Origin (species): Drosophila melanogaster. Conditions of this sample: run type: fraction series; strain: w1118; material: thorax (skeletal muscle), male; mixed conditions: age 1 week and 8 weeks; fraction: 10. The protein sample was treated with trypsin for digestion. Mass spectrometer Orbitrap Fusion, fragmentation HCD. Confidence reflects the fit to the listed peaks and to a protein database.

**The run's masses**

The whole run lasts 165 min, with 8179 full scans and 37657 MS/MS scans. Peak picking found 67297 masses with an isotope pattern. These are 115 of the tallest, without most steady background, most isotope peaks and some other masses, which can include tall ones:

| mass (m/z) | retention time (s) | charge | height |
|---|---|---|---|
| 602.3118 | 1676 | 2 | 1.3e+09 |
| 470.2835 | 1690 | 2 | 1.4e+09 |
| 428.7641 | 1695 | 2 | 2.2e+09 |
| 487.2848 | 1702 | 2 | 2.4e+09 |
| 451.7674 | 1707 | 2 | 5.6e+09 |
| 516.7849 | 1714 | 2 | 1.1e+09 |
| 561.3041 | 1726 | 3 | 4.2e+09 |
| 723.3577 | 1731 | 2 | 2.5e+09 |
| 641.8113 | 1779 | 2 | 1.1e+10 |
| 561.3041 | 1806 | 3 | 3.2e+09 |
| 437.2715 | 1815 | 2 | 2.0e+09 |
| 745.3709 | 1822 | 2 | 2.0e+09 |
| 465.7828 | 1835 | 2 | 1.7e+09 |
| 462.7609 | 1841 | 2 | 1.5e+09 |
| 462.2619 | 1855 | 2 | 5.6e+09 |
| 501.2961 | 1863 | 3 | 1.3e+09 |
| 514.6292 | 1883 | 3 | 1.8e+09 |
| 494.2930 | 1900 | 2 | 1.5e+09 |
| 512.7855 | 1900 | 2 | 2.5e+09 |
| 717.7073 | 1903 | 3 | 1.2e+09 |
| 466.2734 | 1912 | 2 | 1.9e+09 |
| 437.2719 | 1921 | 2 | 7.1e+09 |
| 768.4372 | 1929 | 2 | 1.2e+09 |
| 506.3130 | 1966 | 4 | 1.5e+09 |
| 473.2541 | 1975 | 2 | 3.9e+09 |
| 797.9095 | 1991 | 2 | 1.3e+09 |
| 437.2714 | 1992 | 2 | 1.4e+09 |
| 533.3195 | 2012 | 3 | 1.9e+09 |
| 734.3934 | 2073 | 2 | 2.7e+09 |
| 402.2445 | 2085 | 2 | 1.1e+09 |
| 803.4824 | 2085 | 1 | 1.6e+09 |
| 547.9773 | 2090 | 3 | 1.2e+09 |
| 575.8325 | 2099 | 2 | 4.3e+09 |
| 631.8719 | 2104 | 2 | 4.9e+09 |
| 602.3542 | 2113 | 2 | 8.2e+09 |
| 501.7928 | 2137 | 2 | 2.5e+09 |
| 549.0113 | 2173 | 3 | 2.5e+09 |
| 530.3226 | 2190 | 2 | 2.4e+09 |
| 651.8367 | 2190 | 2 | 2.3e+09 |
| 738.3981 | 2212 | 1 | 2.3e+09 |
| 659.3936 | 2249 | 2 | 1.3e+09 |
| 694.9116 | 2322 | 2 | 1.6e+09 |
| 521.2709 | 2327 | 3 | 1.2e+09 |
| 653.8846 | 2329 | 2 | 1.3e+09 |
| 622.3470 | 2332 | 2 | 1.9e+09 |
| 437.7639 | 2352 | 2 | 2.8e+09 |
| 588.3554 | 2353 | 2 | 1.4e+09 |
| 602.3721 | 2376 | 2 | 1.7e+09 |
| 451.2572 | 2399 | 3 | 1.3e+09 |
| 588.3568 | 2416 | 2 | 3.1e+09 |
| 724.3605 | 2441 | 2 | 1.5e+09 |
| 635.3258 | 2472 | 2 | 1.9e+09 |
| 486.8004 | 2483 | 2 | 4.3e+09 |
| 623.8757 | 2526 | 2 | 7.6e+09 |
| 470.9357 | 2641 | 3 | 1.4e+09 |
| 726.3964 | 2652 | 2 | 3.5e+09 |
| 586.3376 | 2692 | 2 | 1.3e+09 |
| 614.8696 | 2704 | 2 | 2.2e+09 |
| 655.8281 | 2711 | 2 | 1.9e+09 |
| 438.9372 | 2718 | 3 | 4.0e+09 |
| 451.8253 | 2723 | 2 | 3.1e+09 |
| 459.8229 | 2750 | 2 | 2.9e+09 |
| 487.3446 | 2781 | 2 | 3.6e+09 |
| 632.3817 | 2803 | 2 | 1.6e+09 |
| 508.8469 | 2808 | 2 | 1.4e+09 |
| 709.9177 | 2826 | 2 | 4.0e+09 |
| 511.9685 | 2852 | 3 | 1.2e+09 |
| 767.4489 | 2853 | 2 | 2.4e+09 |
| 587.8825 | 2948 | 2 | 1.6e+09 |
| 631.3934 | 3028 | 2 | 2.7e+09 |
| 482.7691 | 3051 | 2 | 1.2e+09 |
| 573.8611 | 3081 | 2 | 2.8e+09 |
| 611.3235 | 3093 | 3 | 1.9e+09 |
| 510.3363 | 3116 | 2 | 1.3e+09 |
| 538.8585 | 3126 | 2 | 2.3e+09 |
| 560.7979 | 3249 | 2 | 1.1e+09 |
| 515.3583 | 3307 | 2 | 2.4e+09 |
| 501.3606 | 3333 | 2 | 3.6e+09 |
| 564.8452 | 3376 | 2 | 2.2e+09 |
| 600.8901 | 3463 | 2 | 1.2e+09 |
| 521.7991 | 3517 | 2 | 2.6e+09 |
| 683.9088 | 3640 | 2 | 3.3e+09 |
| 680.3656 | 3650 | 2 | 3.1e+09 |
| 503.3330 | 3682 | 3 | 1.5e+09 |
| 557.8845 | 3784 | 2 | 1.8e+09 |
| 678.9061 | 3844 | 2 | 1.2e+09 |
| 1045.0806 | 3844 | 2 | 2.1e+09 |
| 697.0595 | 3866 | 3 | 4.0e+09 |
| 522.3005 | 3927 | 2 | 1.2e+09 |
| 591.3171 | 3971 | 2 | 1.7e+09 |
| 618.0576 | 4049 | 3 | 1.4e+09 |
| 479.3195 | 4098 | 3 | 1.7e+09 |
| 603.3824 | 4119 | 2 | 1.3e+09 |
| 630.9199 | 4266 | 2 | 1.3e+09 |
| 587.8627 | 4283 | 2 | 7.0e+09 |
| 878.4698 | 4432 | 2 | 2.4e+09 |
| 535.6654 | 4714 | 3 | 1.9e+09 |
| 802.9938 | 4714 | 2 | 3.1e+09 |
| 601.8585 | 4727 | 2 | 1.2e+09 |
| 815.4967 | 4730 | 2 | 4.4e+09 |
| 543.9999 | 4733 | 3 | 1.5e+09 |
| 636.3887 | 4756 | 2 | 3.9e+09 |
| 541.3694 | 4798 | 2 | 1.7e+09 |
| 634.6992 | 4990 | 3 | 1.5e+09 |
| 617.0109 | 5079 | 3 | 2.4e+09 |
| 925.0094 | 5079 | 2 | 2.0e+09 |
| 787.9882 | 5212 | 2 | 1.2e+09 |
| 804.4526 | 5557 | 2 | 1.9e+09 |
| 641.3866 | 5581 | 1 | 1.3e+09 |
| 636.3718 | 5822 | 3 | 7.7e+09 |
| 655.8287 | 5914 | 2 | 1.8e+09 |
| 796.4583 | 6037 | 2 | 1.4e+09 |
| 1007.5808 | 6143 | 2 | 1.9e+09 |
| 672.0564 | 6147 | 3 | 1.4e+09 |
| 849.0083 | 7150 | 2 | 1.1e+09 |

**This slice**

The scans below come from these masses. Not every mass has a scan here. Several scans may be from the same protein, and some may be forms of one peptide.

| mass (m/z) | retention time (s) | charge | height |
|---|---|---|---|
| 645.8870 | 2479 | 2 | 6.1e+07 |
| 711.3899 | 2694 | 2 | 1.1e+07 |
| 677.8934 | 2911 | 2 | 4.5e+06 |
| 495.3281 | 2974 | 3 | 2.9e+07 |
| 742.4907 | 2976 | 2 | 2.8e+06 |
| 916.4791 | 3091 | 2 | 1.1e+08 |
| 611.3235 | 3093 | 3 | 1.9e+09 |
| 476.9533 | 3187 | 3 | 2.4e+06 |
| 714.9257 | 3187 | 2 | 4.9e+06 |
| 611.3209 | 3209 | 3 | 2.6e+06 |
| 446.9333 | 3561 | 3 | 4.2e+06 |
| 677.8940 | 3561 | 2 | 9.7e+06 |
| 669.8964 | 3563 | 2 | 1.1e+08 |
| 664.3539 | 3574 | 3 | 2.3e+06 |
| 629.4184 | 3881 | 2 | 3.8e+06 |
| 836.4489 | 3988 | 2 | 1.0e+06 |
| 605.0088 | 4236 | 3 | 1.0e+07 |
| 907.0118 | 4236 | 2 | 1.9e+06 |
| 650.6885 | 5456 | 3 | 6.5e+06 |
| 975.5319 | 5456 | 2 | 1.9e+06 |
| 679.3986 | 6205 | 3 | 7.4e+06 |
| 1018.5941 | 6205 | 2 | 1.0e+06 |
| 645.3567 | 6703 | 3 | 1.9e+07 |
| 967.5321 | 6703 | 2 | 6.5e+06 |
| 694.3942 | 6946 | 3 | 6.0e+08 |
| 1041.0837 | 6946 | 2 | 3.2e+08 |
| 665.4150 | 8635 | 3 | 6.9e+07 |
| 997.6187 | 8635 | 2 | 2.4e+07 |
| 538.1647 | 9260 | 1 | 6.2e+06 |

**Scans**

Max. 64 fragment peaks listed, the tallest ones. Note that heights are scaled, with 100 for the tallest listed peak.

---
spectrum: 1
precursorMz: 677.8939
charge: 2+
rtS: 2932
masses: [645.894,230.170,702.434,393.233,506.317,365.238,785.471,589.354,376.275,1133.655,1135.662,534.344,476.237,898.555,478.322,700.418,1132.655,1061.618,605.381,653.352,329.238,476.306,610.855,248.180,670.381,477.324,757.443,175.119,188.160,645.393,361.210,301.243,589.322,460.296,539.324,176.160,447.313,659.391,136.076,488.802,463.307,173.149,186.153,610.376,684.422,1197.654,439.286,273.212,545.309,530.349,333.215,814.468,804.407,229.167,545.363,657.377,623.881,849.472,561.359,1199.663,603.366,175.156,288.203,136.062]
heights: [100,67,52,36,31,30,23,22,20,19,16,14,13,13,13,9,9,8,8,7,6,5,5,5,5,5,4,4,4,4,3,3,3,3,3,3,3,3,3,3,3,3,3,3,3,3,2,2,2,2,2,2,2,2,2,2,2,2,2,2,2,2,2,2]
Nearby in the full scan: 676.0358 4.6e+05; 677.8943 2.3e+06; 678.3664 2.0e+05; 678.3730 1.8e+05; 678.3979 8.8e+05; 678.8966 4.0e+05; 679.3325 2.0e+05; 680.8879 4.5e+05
Peak labels:
- immonium Y, 136.076
- whole tag, 230.170
- a1, 365.238
- y1, 376.275
- b1, 393.233
- y2-NH3, 460.296
- y2, 477.324
- a2, 478.322
- b2, 506.317
- y3, 534.344
- b3-CH4SO, 589.354
- y4, 605.381
- precursor-CH4SO(2+), 645.894
- b3, 653.352
- y5-H2O, 684.422
- y5, 702.434
- b5-CH4SO, 757.443
- y6-CH4SO, 785.471
- b6-CH4SO, 814.468
- y6, 849.472
- y7-CH4SO, 898.555
Peptide call: [+229.1629]-YLM[+15.9949]PAGTK[+229.1629]
Reliability: near certain, 99%
Other contenders: n/a

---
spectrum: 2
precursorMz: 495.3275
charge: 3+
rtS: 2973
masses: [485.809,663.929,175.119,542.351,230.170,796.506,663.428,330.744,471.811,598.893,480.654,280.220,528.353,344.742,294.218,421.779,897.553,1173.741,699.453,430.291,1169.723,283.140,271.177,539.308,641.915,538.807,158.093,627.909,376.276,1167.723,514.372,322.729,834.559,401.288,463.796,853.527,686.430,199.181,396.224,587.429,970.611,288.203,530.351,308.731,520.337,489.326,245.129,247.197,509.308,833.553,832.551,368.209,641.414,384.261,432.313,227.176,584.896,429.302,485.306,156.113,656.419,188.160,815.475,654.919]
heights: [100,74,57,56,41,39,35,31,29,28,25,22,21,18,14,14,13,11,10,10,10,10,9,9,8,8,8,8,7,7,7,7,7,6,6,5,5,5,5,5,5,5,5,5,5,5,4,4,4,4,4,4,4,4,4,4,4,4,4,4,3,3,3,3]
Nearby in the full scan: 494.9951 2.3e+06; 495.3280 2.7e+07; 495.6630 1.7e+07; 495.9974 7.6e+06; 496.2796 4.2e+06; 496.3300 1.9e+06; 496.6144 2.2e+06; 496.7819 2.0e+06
Peak labels:
- y1-NH3, 158.093
- y1, 175.119
- internal IL-CO, 199.181
- internal IL, 227.176
- whole tag, 230.170
- y2-NH3, 271.177
- internal PGQ, 283.140
- y2, 288.203
- b1(2+), 294.218
- b2(2+), 344.742
- y3-NH3, 384.261
- internal PGQI, 396.224
- y3, 401.288
- b4(2+), 421.779
- b5(2+), 485.809
- precursor-H2O(3+), 489.326
- internal PGQIL, 509.308
- y4, 514.372
- b6(2+), 542.351
- b1, 587.429
- b7(2+), 598.893
- y6, 699.453
- y7, 796.506
- y8, 897.553
- b5, 970.611
Peptide call: [+229.1629]-K[+229.1629]TPGQILIR
Reliability: near certain, 99%
Other contenders: n/a

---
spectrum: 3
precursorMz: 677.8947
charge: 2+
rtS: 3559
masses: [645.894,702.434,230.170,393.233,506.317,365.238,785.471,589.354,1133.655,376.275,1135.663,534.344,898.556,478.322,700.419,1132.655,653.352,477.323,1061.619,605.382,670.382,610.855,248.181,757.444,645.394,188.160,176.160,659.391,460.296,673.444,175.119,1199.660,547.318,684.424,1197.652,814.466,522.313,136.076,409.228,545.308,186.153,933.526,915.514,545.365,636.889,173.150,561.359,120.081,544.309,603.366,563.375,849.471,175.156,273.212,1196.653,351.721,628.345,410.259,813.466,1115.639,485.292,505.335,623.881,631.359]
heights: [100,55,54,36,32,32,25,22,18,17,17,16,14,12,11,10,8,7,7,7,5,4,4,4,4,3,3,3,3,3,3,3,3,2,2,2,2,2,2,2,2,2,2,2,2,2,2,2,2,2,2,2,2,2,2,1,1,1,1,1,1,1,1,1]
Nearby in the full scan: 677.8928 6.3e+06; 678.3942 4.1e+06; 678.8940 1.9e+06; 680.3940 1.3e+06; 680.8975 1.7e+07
Same precursor as scan 1, but 10 min later. The peaks in common include scan 1's b2, b3, y1, y2, y3, y4, y5 and y6.
Peak labels:
- immonium Y, 136.076
- whole tag, 230.170
- y5(2+), 351.721
- a1, 365.238
- y1, 376.275
- b1, 393.233
- y2-NH3, 460.296
- y2, 477.323
- a2, 478.322
- b2, 506.317
- y3, 534.344
- b3-CH4SO, 589.354
- y4, 605.382
- precursor-CH4SO(2+), 645.894
- b3, 653.352
- y5-H2O, 684.424
- y5, 702.434
- b5-CH4SO, 757.444
- y6-CH4SO, 785.471
- b6-CH4SO, 814.466
- y6, 849.471
- y7-CH4SO, 898.556
- b7-CH4SO, 915.514
Peptide call: [+229.1629]-YLM[+15.9949]PAGTK[+229.1629]
Reliability: near certain, 99%
Other contenders: n/a

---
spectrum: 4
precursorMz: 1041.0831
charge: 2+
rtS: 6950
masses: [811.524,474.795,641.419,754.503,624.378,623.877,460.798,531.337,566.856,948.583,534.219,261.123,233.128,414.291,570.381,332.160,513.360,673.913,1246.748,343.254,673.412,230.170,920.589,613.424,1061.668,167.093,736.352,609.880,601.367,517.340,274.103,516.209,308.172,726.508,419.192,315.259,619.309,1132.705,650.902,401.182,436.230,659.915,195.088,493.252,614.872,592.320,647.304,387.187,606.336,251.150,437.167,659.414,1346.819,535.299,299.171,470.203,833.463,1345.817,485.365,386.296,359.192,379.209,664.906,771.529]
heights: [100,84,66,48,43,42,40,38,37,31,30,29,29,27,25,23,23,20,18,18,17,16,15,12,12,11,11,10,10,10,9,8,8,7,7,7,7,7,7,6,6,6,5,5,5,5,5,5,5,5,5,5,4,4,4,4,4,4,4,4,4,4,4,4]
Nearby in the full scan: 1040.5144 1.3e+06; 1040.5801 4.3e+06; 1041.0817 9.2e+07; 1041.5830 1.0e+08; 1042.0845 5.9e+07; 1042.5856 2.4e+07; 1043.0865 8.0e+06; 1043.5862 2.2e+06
Peak labels:
- internal GH-CO, 167.093
- internal GH, 195.088
- whole tag, 230.170
- internal PY-CO, 233.128
- internal HL, 251.150
- internal PY, 261.123
- internal ASD, 274.103
- internal LAN, 299.171
- internal IGH, 308.172
- a1, 315.259
- internal PYA, 332.160
- b1, 343.254
- internal AIGH, 379.209
- a2, 386.296
- y4-H2O, 387.187
- b2, 414.291
- internal PYAS, 419.192
- internal HLAN, 436.230
- internal YASD, 437.167
- a3, 485.365
- b3, 513.360
- b9(2+), 531.337
- internal PYASD, 534.219
- b10(2+), 566.856
- b4, 570.381
- a5, 613.424
- b11-H2O(2+), 614.872
- b11(2+), 623.877
- b11(2+) isotope, 624.378
- b5, 641.419
- internal PYASDL, 647.304
- b12(2+), 673.412
- b12(2+) isotope, 673.913
- a6, 726.508
- y7, 736.352
- b6, 754.503
- b7, 811.524
- a8, 920.589
- b8, 948.583
- b9, 1061.668
- b10, 1132.705
- b11, 1246.748
- b12, 1345.817
- b12 isotope, 1346.819
Peptide call: [+229.1629]-LAVGAIGHLANVPYASDLA
Reliability: near certain, 99%
Other contenders: n/a

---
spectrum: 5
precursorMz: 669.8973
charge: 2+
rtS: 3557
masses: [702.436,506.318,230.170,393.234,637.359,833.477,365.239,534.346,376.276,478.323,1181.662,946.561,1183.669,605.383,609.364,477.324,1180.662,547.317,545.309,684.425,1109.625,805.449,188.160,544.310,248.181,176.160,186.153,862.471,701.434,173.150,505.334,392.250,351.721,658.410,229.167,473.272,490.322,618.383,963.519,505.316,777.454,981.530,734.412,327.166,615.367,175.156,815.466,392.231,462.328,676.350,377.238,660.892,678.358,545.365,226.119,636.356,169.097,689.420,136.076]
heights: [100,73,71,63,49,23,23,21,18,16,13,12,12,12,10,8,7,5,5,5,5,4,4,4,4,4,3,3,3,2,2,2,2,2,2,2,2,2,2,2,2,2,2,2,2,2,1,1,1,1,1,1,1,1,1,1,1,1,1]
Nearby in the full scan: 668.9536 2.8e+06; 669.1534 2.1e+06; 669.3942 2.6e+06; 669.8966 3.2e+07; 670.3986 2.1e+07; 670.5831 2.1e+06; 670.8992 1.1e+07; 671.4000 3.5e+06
Compared with scan 1, this peptide measures about 15.99 Da lighter. Recurring here: that scan's b1, b2, y1, y2, y3, y4 and y5. Shifted by that mass: that scan's b3 to 637.359, y6 to 833.477.
Peak labels:
- immonium Y, 136.076
- internal PA, 169.097
- internal PAG, 226.119
- whole tag, 230.170
- internal PAGT, 327.166
- y5(2+), 351.721
- a1, 365.239
- y1, 376.276
- b1, 393.234
- y2, 477.324
- a2, 478.323
- b2, 506.318
- y3, 534.346
- y4, 605.383
- a3, 609.364
- b3, 637.359
- precursor-H2O(2+), 660.892
- y5-H2O, 684.425
- y5, 702.436
- b4, 734.412
- a5, 777.454
- b5, 805.449
- y6-H2O, 815.466
- y6, 833.477
- b6, 862.471
- y7, 946.561
- b7, 963.519
Peptide call: [+229.1629]-YLMPAGTK[+229.1629]
Reliability: near certain, 99%
Other contenders: n/a

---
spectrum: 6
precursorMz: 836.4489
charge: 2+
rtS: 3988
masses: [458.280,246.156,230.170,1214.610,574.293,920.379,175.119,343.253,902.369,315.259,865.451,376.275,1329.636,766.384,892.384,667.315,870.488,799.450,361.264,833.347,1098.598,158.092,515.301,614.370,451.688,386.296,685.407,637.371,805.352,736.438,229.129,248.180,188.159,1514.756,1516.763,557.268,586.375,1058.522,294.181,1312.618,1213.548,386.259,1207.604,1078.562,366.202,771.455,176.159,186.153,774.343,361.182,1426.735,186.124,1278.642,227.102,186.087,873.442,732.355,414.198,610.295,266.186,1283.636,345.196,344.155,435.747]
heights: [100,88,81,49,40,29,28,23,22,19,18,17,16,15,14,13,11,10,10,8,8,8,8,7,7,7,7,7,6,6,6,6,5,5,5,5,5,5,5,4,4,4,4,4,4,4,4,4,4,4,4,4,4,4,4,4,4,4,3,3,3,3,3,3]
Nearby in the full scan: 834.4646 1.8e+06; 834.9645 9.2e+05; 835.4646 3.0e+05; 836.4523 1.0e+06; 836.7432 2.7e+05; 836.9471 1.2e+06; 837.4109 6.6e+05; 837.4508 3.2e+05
Peak labels:
- y1-NH3, 158.092
- y1, 175.119
- internal AN, 186.087
- y2-NH3, 229.129
- whole tag, 230.170
- y2, 246.156
- a1, 315.259
- b1, 343.253
- y3-NH3, 344.155
- y3, 361.182
- internal NALD, 414.198
- b2, 458.280
- b3, 515.301
- y5-NH3, 557.268
- y5, 574.293
- a4, 586.375
- b4, 614.370
- b5, 685.407
- a6, 771.455
- b6, 799.450
- b7, 870.488
- y8, 873.442
- y10, 1058.522
- b9, 1098.598
- y12, 1214.610
- y13-NH3, 1312.618
- y13, 1329.636
- b12, 1426.735
Peptide call: [+229.1629]-LDGVANALDNVDAR
Reliability: near certain, 99%
Other contenders: n/a

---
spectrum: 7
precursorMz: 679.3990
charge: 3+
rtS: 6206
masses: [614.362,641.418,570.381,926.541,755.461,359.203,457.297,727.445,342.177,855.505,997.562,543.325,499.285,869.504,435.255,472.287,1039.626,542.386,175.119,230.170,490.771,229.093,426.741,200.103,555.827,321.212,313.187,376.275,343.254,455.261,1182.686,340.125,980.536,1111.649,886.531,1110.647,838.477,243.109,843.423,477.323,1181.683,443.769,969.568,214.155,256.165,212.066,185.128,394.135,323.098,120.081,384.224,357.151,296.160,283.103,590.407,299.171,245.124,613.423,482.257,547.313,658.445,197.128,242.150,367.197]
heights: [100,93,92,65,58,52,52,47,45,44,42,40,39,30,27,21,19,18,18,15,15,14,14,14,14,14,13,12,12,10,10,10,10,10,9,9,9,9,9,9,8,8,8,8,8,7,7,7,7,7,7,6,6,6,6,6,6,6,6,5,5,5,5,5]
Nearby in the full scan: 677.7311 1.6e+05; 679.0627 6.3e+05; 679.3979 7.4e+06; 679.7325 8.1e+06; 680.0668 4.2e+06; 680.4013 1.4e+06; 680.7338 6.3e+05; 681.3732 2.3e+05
Peak labels:
- y1, 175.119
- internal LA, 185.128
- internal AQ, 200.103
- internal QL-CO, 214.155
- internal NN, 229.093
- whole tag, 230.170
- internal QL, 242.150
- internal NQ, 243.109
- y2-NH3, 245.124
- internal IAA, 256.165
- y6-NH3(2+), 299.171
- internal QLA, 313.187
- y3-NH3, 342.177
- b1, 343.254
- internal NNQ, 357.151
- y3, 359.203
- internal AQIA, 384.224
- y4-NH3, 455.261
- b2, 457.297
- y4, 472.287
- a3, 542.386
- y5, 543.325
- b3, 570.381
- a4, 613.423
- y6, 614.362
- b4, 641.418
- y7, 727.445
- b5, 755.461
- y8-NH3, 838.477
- y8, 855.505
- b6, 869.504
- y9, 926.541
- a7, 969.568
- b7-NH3, 980.536
- b7, 997.562
- y10, 1039.626
- b8, 1110.647
- b8 isotope, 1111.649
- b9, 1181.683
- b9 isotope, 1182.686
Peptide call: [+229.1629]-LNLANNQLAQIAALPSR
Reliability: near certain, 99%
Other contenders: n/a

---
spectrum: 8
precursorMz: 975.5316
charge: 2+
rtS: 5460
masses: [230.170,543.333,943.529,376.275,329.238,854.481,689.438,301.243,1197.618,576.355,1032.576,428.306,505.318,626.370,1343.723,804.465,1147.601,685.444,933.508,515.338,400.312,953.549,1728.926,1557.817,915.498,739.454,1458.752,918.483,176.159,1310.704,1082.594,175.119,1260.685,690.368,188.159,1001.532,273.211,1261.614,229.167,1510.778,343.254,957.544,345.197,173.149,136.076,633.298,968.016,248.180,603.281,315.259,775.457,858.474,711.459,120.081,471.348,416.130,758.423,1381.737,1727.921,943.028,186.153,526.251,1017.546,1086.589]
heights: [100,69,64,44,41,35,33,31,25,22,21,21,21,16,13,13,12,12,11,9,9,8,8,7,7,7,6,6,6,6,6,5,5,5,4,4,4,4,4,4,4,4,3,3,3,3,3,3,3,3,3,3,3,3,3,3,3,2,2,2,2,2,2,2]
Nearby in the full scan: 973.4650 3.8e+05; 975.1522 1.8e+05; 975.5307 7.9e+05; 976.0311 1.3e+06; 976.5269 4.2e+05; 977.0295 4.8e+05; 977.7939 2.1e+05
Peak labels:
- whole tag, 230.170
- a1, 301.243
- b1, 329.238
- y1, 376.275
- a2, 400.312
- b2, 428.306
- y2, 505.318
- a3, 515.338
- b3, 543.333
- y3, 576.355
- b4-CH4SO, 626.370
- y4, 689.438
- b4, 690.368
- b5-CH4SO, 739.454
- y5, 804.465
- b6-CH4SO, 854.481
- y6-H2O, 915.498
- b6, 918.483
- y6, 933.508
- precursor-CH4SO(2+), 943.529
- b7-CH4SO, 953.549
- b7, 1017.546
- y7, 1032.576
- b8-CH4SO, 1082.594
- y8, 1147.601
- b9-CH4SO, 1197.618
- y9, 1260.685
- b9, 1261.614
- b10-CH4SO, 1310.704
- y10-CH4SO, 1343.723
- b11-CH4SO, 1381.737
- y11-CH4SO, 1458.752
- b12-CH4SO, 1510.778
- y12-CH4SO, 1557.817
Peptide call: [+229.1629]-VVDM[+15.9949]IDVEDIAEK[+229.1629]
Reliability: near certain, 99%
Other contenders: n/a

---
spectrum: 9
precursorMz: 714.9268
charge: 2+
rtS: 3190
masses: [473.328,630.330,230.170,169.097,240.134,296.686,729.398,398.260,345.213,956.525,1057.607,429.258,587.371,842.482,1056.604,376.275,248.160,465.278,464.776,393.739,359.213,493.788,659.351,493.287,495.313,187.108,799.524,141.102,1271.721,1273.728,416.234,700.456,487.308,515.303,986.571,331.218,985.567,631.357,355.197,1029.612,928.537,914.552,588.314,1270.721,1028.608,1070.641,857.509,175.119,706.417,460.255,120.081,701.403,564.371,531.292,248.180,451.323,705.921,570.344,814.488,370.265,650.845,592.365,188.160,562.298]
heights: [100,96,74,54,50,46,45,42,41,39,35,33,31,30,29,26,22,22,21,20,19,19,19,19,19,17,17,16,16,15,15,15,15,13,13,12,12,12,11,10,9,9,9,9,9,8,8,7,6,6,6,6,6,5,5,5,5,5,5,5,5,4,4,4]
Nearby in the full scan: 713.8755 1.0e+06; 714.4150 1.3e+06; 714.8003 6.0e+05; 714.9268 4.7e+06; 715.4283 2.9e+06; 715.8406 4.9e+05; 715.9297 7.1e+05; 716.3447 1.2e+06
Peak labels:
- whole tag, 230.170
- a1, 331.218
- b1, 359.213
- y1, 376.275
- b2, 416.234
- y2, 473.328
- a3, 487.308
- b3, 515.303
- y3-NH3, 570.344
- y3, 587.371
- b4, 630.330
- y4, 700.456
- a5, 701.403
- precursor-H2O(2+), 705.921
- precursor-NH3(2+), 706.417
- b5, 729.398
- y5, 799.524
- a6, 814.488
- b6, 842.482
- y6, 914.552
- b7, 956.525
- y8, 1070.641
Peptide call: [+229.1629]-EGVDVINPK[+229.1629]
Reliability: near certain, 99%
Other contenders: n/a

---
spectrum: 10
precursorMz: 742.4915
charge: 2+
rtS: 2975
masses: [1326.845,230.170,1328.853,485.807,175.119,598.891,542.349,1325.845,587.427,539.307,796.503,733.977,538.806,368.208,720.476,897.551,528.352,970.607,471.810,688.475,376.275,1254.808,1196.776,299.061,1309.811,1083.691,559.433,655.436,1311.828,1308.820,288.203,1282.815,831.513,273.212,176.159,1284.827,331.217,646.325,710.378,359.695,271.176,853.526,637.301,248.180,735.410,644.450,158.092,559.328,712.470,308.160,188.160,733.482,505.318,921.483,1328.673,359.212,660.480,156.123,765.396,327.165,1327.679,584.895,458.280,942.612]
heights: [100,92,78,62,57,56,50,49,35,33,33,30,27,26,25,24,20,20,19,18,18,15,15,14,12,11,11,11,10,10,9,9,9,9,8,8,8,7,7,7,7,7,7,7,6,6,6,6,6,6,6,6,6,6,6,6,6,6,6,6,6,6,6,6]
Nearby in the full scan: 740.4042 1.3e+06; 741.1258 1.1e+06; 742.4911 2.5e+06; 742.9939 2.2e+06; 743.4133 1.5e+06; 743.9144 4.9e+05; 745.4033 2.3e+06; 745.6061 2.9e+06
The same neutral mass as scan 2, at another charge and at about the same time. Recurring here: scan 2's b5, b5(2+), b6(2+), b7(2+), y1, y2, y7 and y8.
Peak labels:
- y1-NH3, 158.092
- y1, 175.119
- whole tag, 230.170
- y2-NH3, 271.176
- y2, 288.203
- b5(2+), 485.807
- b6(2+), 542.349
- a1, 559.433
- b1, 587.427
- b7(2+), 598.891
- b8(2+), 655.436
- a2, 660.480
- b2, 688.475
- precursor-H2O(2+), 733.482
- precursor-NH3(2+), 733.977
- y7, 796.503
- y8, 897.551
- a5, 942.612
- b5, 970.607
- b6, 1083.691
- b7, 1196.776
Peptide call: [+229.1629]-K[+229.1629]TPGQILIR
Reliability: near certain, 98%
Other contenders: n/a

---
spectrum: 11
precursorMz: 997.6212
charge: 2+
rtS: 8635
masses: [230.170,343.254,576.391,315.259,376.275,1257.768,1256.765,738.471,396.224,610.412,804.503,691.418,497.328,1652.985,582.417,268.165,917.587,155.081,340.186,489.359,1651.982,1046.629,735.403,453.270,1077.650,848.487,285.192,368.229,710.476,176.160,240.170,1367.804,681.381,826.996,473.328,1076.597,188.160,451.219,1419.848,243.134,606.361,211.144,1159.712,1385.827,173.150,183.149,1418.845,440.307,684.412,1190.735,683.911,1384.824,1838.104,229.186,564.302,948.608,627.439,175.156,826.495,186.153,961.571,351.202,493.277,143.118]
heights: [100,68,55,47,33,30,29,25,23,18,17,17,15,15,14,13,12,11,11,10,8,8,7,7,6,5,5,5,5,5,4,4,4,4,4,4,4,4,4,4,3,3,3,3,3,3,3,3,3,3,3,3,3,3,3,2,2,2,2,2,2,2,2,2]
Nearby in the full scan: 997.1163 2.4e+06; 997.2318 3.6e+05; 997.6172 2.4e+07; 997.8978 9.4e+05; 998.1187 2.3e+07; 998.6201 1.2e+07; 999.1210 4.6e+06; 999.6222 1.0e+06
Peak labels:
- internal PG, 155.081
- internal PL-CO, 183.149
- internal PL, 211.144
- whole tag, 230.170
- internal LE, 243.134
- internal PGI, 268.165
- a1, 315.259
- internal PLE, 340.186
- b1, 343.254
- y1, 376.275
- internal PGIQ, 396.224
- b2, 440.307
- internal PLEI, 453.270
- y2, 489.359
- internal PGIQP, 493.277
- b3, 497.328
- y3, 576.391
- a4, 582.417
- internal PGIQPL, 606.361
- b4, 610.412
- internal PLEILD, 681.381
- y10-H2O(2+), 683.911
- y10-H2O(2+) isotope, 684.412
- y4, 691.418
- a5, 710.476
- b5, 738.471
- y5, 804.503
- y13(2+), 826.495
- y13(2+) isotope, 826.996
- y6, 917.587
- b7, 948.608
- y7, 1046.629
- b8, 1077.650
- y8, 1159.712
- b9, 1190.735
- y9, 1256.765
- y9 isotope, 1257.768
- y10-NH3, 1367.804
- y10, 1384.824
- y10 isotope, 1385.827
- b11, 1418.845
- b11 isotope, 1419.848
- y13, 1651.982
- y13 isotope, 1652.985
Peptide call: [+229.1629]-LPGIQPLEILDSIK[+229.1629]
Reliability: near certain, 99%
Other contenders: n/a

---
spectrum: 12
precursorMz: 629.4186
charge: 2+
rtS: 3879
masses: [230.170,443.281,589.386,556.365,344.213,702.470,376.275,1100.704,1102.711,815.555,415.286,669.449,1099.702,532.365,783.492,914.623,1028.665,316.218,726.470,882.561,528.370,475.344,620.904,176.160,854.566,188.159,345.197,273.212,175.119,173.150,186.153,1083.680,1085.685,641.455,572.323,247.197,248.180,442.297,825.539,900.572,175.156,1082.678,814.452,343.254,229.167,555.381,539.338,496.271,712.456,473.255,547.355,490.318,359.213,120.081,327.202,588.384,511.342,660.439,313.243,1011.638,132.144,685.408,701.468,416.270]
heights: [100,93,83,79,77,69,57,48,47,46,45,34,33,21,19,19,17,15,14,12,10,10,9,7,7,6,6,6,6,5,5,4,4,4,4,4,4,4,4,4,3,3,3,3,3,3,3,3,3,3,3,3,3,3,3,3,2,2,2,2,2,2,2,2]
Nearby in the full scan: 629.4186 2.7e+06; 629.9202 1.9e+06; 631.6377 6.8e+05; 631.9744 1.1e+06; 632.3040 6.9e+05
Peak labels:
- whole tag, 230.170
- a1, 316.218
- internal LGGV, 327.202
- b1, 344.213
- y1, 376.275
- a2, 415.286
- b2, 443.281
- y2, 475.344
- a3, 528.370
- y3, 532.365
- b3-NH3, 539.338
- b3, 556.365
- y4, 589.386
- precursor-NH3(2+), 620.904
- a4, 641.455
- b4, 669.449
- y5, 702.470
- b5, 726.470
- b6, 783.492
- y6, 815.555
- a7, 854.566
- b7, 882.561
- y7, 914.623
Peptide call: [+229.1629]-NVILGGVK[+229.1629]
Reliability: near certain, 99%
Other contenders: n/a

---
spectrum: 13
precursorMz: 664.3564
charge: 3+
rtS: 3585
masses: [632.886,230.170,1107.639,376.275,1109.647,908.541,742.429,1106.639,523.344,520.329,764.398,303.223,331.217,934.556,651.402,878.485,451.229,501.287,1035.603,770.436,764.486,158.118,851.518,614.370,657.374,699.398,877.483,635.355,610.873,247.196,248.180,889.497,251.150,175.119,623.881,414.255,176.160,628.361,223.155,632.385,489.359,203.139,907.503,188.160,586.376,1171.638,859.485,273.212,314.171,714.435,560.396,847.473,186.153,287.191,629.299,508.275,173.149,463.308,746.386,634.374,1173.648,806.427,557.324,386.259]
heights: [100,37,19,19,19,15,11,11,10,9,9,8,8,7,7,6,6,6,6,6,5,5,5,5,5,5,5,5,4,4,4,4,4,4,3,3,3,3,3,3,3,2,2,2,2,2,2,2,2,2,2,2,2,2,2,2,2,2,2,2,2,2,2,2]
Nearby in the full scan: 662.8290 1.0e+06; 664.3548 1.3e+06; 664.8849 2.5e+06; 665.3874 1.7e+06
Peak labels:
- whole tag, 230.170
- y1, 376.275
- y2, 489.359
- b3, 557.324
- y3, 560.396
- b4, 628.361
- b5, 699.398
- b6, 770.436
- y6, 847.473
Peptide call: [+229.1629]-QQAAAAVQM[+15.9949]GDDALK[+229.1629]
Reliability: very likely, 90%
Other contenders: n/a

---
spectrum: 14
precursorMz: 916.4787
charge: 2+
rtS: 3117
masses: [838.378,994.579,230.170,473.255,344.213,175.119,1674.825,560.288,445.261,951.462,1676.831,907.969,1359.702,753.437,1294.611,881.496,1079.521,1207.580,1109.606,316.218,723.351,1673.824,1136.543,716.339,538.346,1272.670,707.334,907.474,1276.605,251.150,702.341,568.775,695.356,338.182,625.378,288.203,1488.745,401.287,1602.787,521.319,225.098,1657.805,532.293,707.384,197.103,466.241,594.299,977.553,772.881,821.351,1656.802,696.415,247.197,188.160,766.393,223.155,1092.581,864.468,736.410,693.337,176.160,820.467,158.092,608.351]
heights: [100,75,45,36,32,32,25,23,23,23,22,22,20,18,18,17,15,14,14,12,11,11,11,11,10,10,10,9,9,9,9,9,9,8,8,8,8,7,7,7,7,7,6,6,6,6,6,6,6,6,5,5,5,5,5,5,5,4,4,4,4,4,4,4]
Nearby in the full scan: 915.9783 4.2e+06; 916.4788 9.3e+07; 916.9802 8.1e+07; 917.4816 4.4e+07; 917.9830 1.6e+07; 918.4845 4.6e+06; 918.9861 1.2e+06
Peak labels:
- y1-NH3, 158.092
- y1, 175.119
- internal SH-CO, 197.103
- internal HL-CO, 223.155
- internal SH, 225.098
- whole tag, 230.170
- internal HL, 251.150
- y2, 288.203
- a1, 316.218
- internal SHL, 338.182
- b1, 344.213
- y3, 401.287
- a2, 445.261
- b2, 473.255
- y4-NH3, 521.319
- a3, 532.293
- y4, 538.346
- b3, 560.288
- y5-NH3, 608.351
- y5, 625.378
- a4, 695.356
- y6, 696.415
- b11-H2O(2+), 707.334
- b11(2+), 716.339
- b4, 723.351
- y7-NH3, 736.410
- y7, 753.437
- b12(2+), 772.881
- b5-NH3, 821.351
- b5, 838.378
- y8-NH3, 864.468
- y8, 881.496
- precursor-H2O(2+), 907.474
- precursor-NH3(2+), 907.969
- b6, 951.462
- y9-NH3, 977.553
- y9, 994.579
- b7, 1079.521
- y10-NH3, 1092.581
- y10, 1109.606
- b8, 1136.543
- b9, 1207.580
- y11, 1272.670
- b10-H2O, 1276.605
- b10, 1294.611
- y12, 1359.702
- y13, 1488.745
Peptide call: [+229.1629]-NESYDIQGASHLLR
Reliability: near certain, 99%
Other contenders: n/a

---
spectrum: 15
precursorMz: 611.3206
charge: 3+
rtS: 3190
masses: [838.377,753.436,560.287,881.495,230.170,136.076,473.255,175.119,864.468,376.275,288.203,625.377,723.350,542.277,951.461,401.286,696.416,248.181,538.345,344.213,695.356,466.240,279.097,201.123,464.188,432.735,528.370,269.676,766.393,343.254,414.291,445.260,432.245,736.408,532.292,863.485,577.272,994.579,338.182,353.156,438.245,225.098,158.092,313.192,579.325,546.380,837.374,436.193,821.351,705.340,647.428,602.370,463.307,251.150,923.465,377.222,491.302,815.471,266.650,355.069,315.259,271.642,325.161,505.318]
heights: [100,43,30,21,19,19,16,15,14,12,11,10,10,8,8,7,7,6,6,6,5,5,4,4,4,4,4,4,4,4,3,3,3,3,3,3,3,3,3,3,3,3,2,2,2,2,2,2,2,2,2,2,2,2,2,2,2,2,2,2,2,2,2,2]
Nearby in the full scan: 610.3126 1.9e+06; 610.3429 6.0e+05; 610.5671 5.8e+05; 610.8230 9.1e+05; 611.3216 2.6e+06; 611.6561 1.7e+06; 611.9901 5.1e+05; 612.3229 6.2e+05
Same neutral mass as scan 14, at another charge. Shared peaks include that scan's y2, y3, y4, y5, y6, y7, y8 and y9.
Peak labels:
- immonium Y, 136.076
- y1-NH3, 158.092
- y1, 175.119
- internal SH, 225.098
- whole tag, 230.170
- internal HL, 251.150
- y4(2+), 269.676
- internal YD, 279.097
- y2, 288.203
- y5(2+), 313.192
- internal SHL, 338.182
- b1, 344.213
- internal GASH, 353.156
- y7(2+), 377.222
- y3, 401.286
- y8-H2O(2+), 432.245
- y8-NH3(2+), 432.735
- a2, 445.260
- b2, 473.255
- a3, 532.292
- y4, 538.345
- b3-H2O, 542.277
- b3, 560.287
- y5, 625.377
- a4, 695.356
- y6, 696.416
- b4-H2O, 705.340
- b4, 723.350
- y7-NH3, 736.408
- y7, 753.436
- b5-NH3, 821.351
- b5, 838.377
- y8-H2O, 863.485
- y8-NH3, 864.468
- y8, 881.495
- a6, 923.465
- b6, 951.461
- y9, 994.579
Peptide call: [+229.1629]-NESYDIQGASHLLR
Reliability: near certain, 99%
Other contenders: n/a

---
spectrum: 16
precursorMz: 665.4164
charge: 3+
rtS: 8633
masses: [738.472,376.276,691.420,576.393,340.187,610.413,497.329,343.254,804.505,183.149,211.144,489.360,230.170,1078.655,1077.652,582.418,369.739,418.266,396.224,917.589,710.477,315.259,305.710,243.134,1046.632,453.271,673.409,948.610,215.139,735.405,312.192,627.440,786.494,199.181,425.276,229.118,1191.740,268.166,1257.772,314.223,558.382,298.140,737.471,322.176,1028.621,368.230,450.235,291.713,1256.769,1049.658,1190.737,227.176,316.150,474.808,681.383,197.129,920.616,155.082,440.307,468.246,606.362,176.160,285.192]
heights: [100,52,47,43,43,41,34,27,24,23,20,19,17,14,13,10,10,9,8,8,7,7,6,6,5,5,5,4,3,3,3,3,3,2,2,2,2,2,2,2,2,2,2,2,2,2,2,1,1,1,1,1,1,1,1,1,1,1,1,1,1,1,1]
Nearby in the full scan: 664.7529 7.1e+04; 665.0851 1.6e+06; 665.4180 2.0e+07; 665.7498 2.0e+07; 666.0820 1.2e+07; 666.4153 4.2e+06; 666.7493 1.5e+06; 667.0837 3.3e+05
Same neutral mass as scan 11, in a different charge state and at about the same time. Recurring here: that scan's y1, y2, y3, y4, y5, y6, y7 and y9.
Peak labels:
- internal PG, 155.082
- internal PL-CO, 183.149
- internal IL-CO, 199.181
- internal PL, 211.144
- internal LE-CO, 215.139
- internal IL, 227.176
- internal LD, 229.118
- whole tag, 230.170
- internal LE, 243.134
- internal PGI, 268.166
- internal LDS-H2O, 298.140
- a1, 315.259
- internal LDS, 316.150
- internal PLE-H2O, 322.176
- internal PLE, 340.187
- b1, 343.254
- y1, 376.276
- internal PGIQ, 396.224
- b2, 440.307
- internal PLEI, 453.271
- internal QPLE, 468.246
- y2, 489.360
- b3, 497.329
- y3-H2O, 558.382
- y3, 576.393
- a4, 582.418
- internal PGIQPL, 606.362
- b4, 610.413
- y4-H2O, 673.409
- internal PLEILD, 681.383
- y4, 691.420
- a5, 710.477
- b5, 738.472
- y5-H2O, 786.494
- y5, 804.505
- y6, 917.589
- a7, 920.616
- b7, 948.610
- y7-H2O, 1028.621
- y7, 1046.632
- a8, 1049.658
- b8, 1077.652
- b8 isotope, 1078.655
- b9, 1190.737
- b9 isotope, 1191.740
- y9, 1256.769
- y9 isotope, 1257.772
Peptide call: [+229.1629]-LPGIQPLEILDSIK[+229.1629]
Reliability: near certain, 99%
Other contenders: n/a

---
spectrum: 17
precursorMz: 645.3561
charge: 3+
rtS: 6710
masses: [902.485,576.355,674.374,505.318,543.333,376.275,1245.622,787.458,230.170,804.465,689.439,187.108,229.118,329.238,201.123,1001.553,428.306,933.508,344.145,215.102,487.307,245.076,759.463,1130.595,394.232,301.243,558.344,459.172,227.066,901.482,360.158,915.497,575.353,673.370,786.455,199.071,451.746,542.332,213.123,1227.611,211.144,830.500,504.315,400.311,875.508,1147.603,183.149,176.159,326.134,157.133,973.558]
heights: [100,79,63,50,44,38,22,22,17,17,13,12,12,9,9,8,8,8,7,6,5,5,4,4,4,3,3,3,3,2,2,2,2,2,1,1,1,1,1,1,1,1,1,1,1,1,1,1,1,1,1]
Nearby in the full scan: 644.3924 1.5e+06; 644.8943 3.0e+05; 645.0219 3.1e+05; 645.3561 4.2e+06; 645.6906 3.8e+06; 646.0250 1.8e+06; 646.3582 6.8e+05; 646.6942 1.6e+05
Relative to scan 8, this peptide measures about 16.00 Da lighter. The peaks in common include that scan's b3, y1, y2, y3, y4, y5, y6 and y8. Moved by the same mass: that scan's b4 to 674.374, b6 to 902.485, b7 to 1001.553, b9 to 1245.622.
Peak labels:
- internal VD-CO, 187.108
- internal ID-CO, 201.123
- internal VD, 215.102
- internal ED-H2O, 227.066
- internal ID, 229.118
- whole tag, 230.170
- internal ED, 245.076
- a1, 301.243
- internal DVE-H2O, 326.134
- b1, 329.238
- internal DVE, 344.145
- internal DMI, 360.158
- y1, 376.275
- a2, 400.311
- b2, 428.306
- internal DVED, 459.172
- y2-H2O, 487.307
- y2, 505.318
- b3, 543.333
- y3-H2O, 558.344
- y3, 576.355
- b4, 674.374
- y4, 689.439
- a5, 759.463
- y5-H2O, 786.455
- b5, 787.458
- y5, 804.465
- b6, 902.485
- y6-H2O, 915.497
- y6, 933.508
- a7, 973.558
- b7, 1001.553
- b8, 1130.595
- y8, 1147.603
- b9-H2O, 1227.611
- b9, 1245.622
Peptide call: [+229.1629]-VVDMIDVEDIAEK[+229.1629]
Reliability: near certain, 99%
Other contenders: n/a

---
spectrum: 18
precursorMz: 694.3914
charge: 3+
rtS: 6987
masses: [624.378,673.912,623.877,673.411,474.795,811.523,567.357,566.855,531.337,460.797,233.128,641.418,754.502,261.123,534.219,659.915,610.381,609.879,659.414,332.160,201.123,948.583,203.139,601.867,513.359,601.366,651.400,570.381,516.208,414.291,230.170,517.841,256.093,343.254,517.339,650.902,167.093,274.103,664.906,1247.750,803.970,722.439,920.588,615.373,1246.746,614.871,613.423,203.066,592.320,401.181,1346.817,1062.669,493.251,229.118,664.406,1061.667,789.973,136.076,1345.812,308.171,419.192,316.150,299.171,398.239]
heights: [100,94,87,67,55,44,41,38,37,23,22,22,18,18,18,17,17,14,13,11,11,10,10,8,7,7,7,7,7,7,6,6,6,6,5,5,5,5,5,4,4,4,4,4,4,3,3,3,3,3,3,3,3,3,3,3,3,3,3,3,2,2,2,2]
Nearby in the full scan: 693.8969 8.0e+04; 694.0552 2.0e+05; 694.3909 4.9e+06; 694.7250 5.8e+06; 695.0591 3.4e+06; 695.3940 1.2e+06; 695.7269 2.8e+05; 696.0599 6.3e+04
The same neutral mass as scan 4, at another charge. Shared peaks include scan 4's b8, b9, b9(2+), b10(2+), b11, b11(2+), b12 and b12(2+).
Peak labels:
- immonium Y, 136.076
- internal DL-CO, 201.123
- internal SD, 203.066
- y2, 203.139
- internal DL, 229.118
- whole tag, 230.170
- internal PY-CO, 233.128
- internal ASD-H2O, 256.093
- internal PY, 261.123
- internal ASD, 274.103
- internal LAN, 299.171
- internal IGH, 308.171
- internal SDL, 316.150
- internal PYA, 332.160
- b1, 343.254
- internal LANV, 398.239
- b2, 414.291
- internal PYAS, 419.192
- b8(2+), 474.795
- b3, 513.359
- b9(2+), 531.337
- internal PYASD, 534.219
- b10(2+), 566.855
- b10(2+) isotope, 567.357
- b4, 570.381
- a5, 613.423
- b11-H2O(2+), 614.871
- b11-H2O(2+) isotope, 615.373
- b11(2+), 623.877
- b11(2+) isotope, 624.378
- b5, 641.418
- b12-H2O(2+), 664.406
- b12-H2O(2+) isotope, 664.906
- b12(2+), 673.411
- b12(2+) isotope, 673.912
- b6, 754.502
- b7, 811.523
- a8, 920.588
- b8, 948.583
- b9, 1061.667
- b9 isotope, 1062.669
- b11, 1246.746
- b11 isotope, 1247.750
- b12, 1345.812
- b12 isotope, 1346.817
Peptide call: [+229.1629]-LAVGAIGHLANVPYASDLA
Reliability: near certain, 99%
Other contenders: n/a

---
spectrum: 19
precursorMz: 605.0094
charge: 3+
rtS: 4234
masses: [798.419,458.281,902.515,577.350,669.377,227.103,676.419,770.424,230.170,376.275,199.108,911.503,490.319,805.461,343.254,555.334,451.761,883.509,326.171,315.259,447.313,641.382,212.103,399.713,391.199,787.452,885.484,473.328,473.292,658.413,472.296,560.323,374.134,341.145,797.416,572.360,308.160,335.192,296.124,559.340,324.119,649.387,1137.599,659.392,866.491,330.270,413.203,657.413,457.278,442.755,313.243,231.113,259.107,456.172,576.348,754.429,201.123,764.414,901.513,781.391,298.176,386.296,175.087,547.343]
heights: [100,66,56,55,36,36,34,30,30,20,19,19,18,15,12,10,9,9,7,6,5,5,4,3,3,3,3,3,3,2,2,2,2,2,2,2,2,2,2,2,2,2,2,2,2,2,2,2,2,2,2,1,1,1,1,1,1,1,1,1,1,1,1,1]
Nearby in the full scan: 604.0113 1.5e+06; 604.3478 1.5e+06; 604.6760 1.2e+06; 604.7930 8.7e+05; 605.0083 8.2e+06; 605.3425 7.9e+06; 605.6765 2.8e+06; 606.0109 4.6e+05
Peak labels:
- internal PE-CO, 199.108
- internal PN, 212.103
- internal PE, 227.103
- whole tag, 230.170
- internal PEV-H2O, 308.160
- a1, 315.259
- internal PEV, 326.171
- internal PNE, 341.145
- b1, 343.254
- y1, 376.275
- internal PEVS, 413.203
- y6-H2O(2+), 442.755
- y6(2+), 451.761
- internal DPNE, 456.172
- b2, 458.281
- y2-NH3, 473.292
- y2, 490.319
- b3, 555.334
- y3-H2O, 559.340
- y3-NH3, 560.323
- y3, 577.350
- a4, 641.382
- y4-H2O, 658.413
- y4-NH3, 659.392
- b4, 669.377
- y4, 676.419
- a5, 770.424
- b5-NH3, 781.391
- y5-H2O, 787.452
- b5, 798.419
- y5, 805.461
- a6, 883.509
- y6-NH3, 885.484
- y6, 902.515
- b6, 911.503
- b8, 1137.599
Peptide call: [+229.1629]-IDPNEIPEVSNK[+229.1629]
Reliability: near certain, 99%
Other contenders: n/a

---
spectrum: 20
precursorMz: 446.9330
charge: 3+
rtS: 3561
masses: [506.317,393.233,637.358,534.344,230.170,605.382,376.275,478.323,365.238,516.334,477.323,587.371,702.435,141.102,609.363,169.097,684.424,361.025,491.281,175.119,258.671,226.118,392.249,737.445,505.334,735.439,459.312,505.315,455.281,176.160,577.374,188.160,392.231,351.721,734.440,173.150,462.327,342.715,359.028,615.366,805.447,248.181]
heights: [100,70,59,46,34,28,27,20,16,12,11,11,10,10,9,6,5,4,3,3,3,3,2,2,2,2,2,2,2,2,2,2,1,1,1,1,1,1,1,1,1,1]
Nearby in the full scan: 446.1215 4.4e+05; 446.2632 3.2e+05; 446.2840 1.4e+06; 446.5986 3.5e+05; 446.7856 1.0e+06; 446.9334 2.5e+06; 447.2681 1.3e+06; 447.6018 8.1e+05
Same neutral mass as scan 5, at another charge and at about the same time. The peaks in common include that scan's b3, b5, y1, y2, y3, y4, y5 and y5(2+).
Peak labels:
- internal PA-CO, 141.102
- internal PA, 169.097
- internal PAG, 226.118
- whole tag, 230.170
- y3-H2O(2+), 258.671
- y5-H2O(2+), 342.715
- y5(2+), 351.721
- a1, 365.238
- y1, 376.275
- b1, 393.233
- y2-H2O, 459.312
- y2, 477.323
- a2, 478.323
- b2, 506.317
- y3-H2O, 516.334
- y3, 534.344
- y4-H2O, 587.371
- y4, 605.382
- a3, 609.363
- b3, 637.358
- y5-H2O, 684.424
- y5, 702.435
- b5, 805.447
Peptide call: [+229.1629]-YLMPAGTK[+229.1629]
Reliability: near certain, 99%
Other contenders: n/a

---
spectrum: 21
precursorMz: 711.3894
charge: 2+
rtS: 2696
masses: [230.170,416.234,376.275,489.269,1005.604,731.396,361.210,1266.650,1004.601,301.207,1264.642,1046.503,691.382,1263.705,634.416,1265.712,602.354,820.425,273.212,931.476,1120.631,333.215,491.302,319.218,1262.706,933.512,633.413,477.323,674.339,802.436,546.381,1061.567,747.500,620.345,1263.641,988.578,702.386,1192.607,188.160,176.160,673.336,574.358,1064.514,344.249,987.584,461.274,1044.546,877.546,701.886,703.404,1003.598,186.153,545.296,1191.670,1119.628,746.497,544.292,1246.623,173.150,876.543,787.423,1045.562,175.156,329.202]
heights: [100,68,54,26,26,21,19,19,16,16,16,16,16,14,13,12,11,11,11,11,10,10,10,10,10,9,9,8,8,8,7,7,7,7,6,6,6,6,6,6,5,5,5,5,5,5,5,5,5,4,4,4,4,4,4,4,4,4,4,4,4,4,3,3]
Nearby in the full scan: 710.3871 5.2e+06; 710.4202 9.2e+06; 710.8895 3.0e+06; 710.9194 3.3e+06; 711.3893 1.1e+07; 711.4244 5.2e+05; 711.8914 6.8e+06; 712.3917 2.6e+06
Peak labels:
- whole tag, 230.170
- a1, 333.215
- b1, 361.210
- y1, 376.275
- a2, 461.274
- b2, 489.269
- y2, 491.302
- a3, 574.358
- b3, 602.354
- y3, 620.345
- y4, 691.382
- precursor-H2O(2+), 702.386
- a4, 703.404
- b4, 731.396
- b5, 802.436
- y5, 820.425
- b6, 931.476
- y6, 933.512
- y7-NH3, 1044.546
- b7, 1046.503
- y7, 1061.567
Peptide call: [+229.1629]-MQLEAEDK[+229.1629]
Reliability: near certain, 99%
Other contenders: n/a
Further peaks fit a co-eluting peptide: [+229.1629]-ADQEISGLK[+229.1629]/2 at m/z 709.92, with b2 416.234, b3 544.292, y3 546.381, y4 633.413, b4 673.336, y5 746.497, y7 1003.598

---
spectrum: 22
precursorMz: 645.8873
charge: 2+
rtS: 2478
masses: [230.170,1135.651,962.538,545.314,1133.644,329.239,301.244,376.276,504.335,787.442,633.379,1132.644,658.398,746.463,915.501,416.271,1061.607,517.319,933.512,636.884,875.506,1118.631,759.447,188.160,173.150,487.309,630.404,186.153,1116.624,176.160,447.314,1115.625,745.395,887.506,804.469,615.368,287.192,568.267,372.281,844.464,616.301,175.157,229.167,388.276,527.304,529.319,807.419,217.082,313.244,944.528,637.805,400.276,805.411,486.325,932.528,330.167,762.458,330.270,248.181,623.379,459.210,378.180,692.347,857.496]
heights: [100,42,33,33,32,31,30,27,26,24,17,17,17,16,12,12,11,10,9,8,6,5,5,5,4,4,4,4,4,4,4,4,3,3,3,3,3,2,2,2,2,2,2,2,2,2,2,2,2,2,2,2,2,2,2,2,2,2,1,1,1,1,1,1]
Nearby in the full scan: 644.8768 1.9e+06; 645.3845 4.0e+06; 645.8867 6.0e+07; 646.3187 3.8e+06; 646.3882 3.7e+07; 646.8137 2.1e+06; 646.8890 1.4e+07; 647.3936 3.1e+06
Peak labels:
- internal SE, 217.082
- whole tag, 230.170
- a1, 301.244
- b1, 329.239
- internal SEL, 330.167
- y1, 376.276
- a2, 388.276
- b2, 416.271
- internal SELE, 459.210
- y2-H2O, 486.325
- y2-NH3, 487.309
- y2, 504.335
- a3, 517.319
- b3-H2O, 527.304
- b3, 545.314
- y3-H2O, 615.368
- a4, 630.404
- y3, 633.379
- precursor-H2O(2+), 636.884
- b4, 658.398
- y4, 746.463
- a5, 759.447
- b5, 787.442
- y5-H2O, 857.496
- y5, 875.506
- a6, 887.506
- b6, 915.501
- y6-H2O, 944.528
- y6, 962.538
Peptide call: [+229.1629]-VSELEQK[+229.1629]
Reliability: very likely, 95%
Other contenders: n/a

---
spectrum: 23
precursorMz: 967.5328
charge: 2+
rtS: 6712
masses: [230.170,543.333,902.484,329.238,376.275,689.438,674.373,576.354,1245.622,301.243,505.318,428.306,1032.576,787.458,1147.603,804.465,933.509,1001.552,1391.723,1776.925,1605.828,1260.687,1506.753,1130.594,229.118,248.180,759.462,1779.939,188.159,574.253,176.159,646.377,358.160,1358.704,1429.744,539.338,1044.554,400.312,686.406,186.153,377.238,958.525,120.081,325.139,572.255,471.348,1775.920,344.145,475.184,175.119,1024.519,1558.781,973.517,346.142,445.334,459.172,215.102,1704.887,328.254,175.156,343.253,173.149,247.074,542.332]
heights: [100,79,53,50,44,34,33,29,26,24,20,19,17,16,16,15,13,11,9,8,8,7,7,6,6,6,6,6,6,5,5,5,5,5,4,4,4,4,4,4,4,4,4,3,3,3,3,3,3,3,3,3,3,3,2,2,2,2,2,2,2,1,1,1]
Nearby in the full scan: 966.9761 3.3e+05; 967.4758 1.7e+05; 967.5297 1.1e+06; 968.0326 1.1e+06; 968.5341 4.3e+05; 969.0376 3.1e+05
Same neutral mass as scan 17, at another charge and at about the same time. Shared peaks include that scan's b9, y1, y2, y3, y4, y5, y6 and y8.
Peak labels:
- internal VD, 215.102
- internal ID, 229.118
- whole tag, 230.170
- internal DM, 247.074
- a1, 301.243
- b1, 329.238
- internal DVE, 344.145
- internal VDM, 346.142
- internal EDI, 358.160
- y1, 376.275
- a2, 400.312
- b2, 428.306
- internal DVED, 459.172
- internal DMID, 475.184
- y2, 505.318
- b3, 543.333
- y3, 576.354
- a4, 646.377
- b4, 674.373
- y4, 689.438
- a5, 759.462
- b5, 787.458
- y5, 804.465
- b6, 902.484
- y6, 933.509
- precursor-H2O(2+), 958.525
- b7, 1001.552
- y7, 1032.576
- b8, 1130.594
- y8, 1147.603
- b9, 1245.622
- y9, 1260.687
- b10, 1358.704
- y10, 1391.723
- b11, 1429.744
- y11, 1506.753
- b12, 1558.781
- y12, 1605.828
Peptide call: [+229.1629]-VVDMIDVEDIAEK[+229.1629]
Reliability: near certain, 99%
Other contenders: n/a

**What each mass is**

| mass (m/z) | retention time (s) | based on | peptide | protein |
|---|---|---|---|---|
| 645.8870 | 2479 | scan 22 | [+229.1629]-VSELEQK[+229.1629] | Uncharacterized protein, isoform D (M9PCE3) |
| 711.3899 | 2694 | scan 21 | [+229.1629]-MQLEAEDK[+229.1629] | Uncharacterized protein, isoform D (M9PCE3) |
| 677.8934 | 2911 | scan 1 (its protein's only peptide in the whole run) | [+229.1629]-YLM[+15.9949]PAGTK[+229.1629] | CG5532 (rests on one peptide) |
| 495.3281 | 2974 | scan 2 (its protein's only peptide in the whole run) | [+229.1629]-K[+229.1629]TPGQILIR | Ar1 (rests on one peptide) |
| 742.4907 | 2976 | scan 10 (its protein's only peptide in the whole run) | [+229.1629]-K[+229.1629]TPGQILIR | Ar1 (rests on one peptide) |
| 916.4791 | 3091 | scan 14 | [+229.1629]-NESYDIQGASHLLR | UQCR-C2 |
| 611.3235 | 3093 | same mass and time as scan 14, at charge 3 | [+229.1629]-NESYDIQGASHLLR | UQCR-C2 |
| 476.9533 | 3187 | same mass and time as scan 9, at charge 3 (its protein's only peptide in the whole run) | [+229.1629]-EGVDVINPK[+229.1629] | Queuosine 5'-phosphate N-glycosylase/hydrolase (Q9W2I2) (rests on one peptide) |
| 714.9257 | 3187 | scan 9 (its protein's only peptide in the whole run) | [+229.1629]-EGVDVINPK[+229.1629] | Queuosine 5'-phosphate N-glycosylase/hydrolase (Q9W2I2) (rests on one peptide) |
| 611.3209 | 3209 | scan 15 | [+229.1629]-NESYDIQGASHLLR | UQCR-C2 |
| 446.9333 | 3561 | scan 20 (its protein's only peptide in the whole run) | [+229.1629]-YLMPAGTK[+229.1629] | CG5532 (rests on one peptide) |
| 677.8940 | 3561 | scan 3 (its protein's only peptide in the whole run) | [+229.1629]-YLM[+15.9949]PAGTK[+229.1629] | CG5532 (rests on one peptide) |
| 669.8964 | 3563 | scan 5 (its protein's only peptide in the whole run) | [+229.1629]-YLMPAGTK[+229.1629] | CG5532 (rests on one peptide) |
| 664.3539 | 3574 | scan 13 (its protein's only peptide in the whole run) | [+229.1629]-QQAAAAVQM[+15.9949]GDDALK[+229.1629] | cmb (rests on one peptide) |
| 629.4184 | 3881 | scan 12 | [+229.1629]-NVILGGVK[+229.1629] | Uba1 |
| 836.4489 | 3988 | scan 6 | [+229.1629]-LDGVANALDNVDAR | Uba1 |
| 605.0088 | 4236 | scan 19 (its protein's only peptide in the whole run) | [+229.1629]-IDPNEIPEVSNK[+229.1629] | Moca-cyp (rests on one peptide) |
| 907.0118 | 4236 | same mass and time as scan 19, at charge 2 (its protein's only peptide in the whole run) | [+229.1629]-IDPNEIPEVSNK[+229.1629] | Moca-cyp (rests on one peptide) |
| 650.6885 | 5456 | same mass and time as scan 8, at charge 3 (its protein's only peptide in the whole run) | [+229.1629]-VVDM[+15.9949]IDVEDIAEK[+229.1629] | Cisd (rests on one peptide) |
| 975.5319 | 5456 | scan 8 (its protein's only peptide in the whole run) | [+229.1629]-VVDM[+15.9949]IDVEDIAEK[+229.1629] | Cisd (rests on one peptide) |
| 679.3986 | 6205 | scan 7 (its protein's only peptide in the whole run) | [+229.1629]-LNLANNQLAQIAALPSR | tartan/capricious-like (rests on one peptide) |
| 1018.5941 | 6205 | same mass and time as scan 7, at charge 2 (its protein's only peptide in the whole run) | [+229.1629]-LNLANNQLAQIAALPSR | tartan/capricious-like (rests on one peptide) |
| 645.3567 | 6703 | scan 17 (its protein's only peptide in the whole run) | [+229.1629]-VVDMIDVEDIAEK[+229.1629] | Cisd (rests on one peptide) |
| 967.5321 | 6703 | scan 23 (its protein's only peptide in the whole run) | [+229.1629]-VVDMIDVEDIAEK[+229.1629] | Cisd (rests on one peptide) |
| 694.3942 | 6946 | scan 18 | [+229.1629]-LAVGAIGHLANVPYASDLA | UQCR-C2 |
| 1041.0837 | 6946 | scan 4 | [+229.1629]-LAVGAIGHLANVPYASDLA | UQCR-C2 |
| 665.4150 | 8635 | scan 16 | [+229.1629]-LPGIQPLEILDSIK[+229.1629] | Uba1 |
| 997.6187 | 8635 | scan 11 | [+229.1629]-LPGIQPLEILDSIK[+229.1629] | Uba1 |
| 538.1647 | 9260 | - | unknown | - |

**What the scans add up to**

- Scans 4, 14, 15 and 18: 2 peptides of AT02348p (UQCR-C2, Q9VV75). These scans cover residues 65-78 and 422-440 of its 440 residues.
- Scans 6, 11, 12 and 16: 3 peptides of E1 ubiquitin-activating enzyme (Uba1, Q8T0L3). These scans cover residues 235-242, 703-716 and 814-827 of its 1191 residues.
- Scans 21 and 22: 2 peptides of Uncharacterized protein, isoform D (Dmel\CG18304, M9PCE3). These scans cover residues 921-928 and 1013-1019 of its 1901 residues.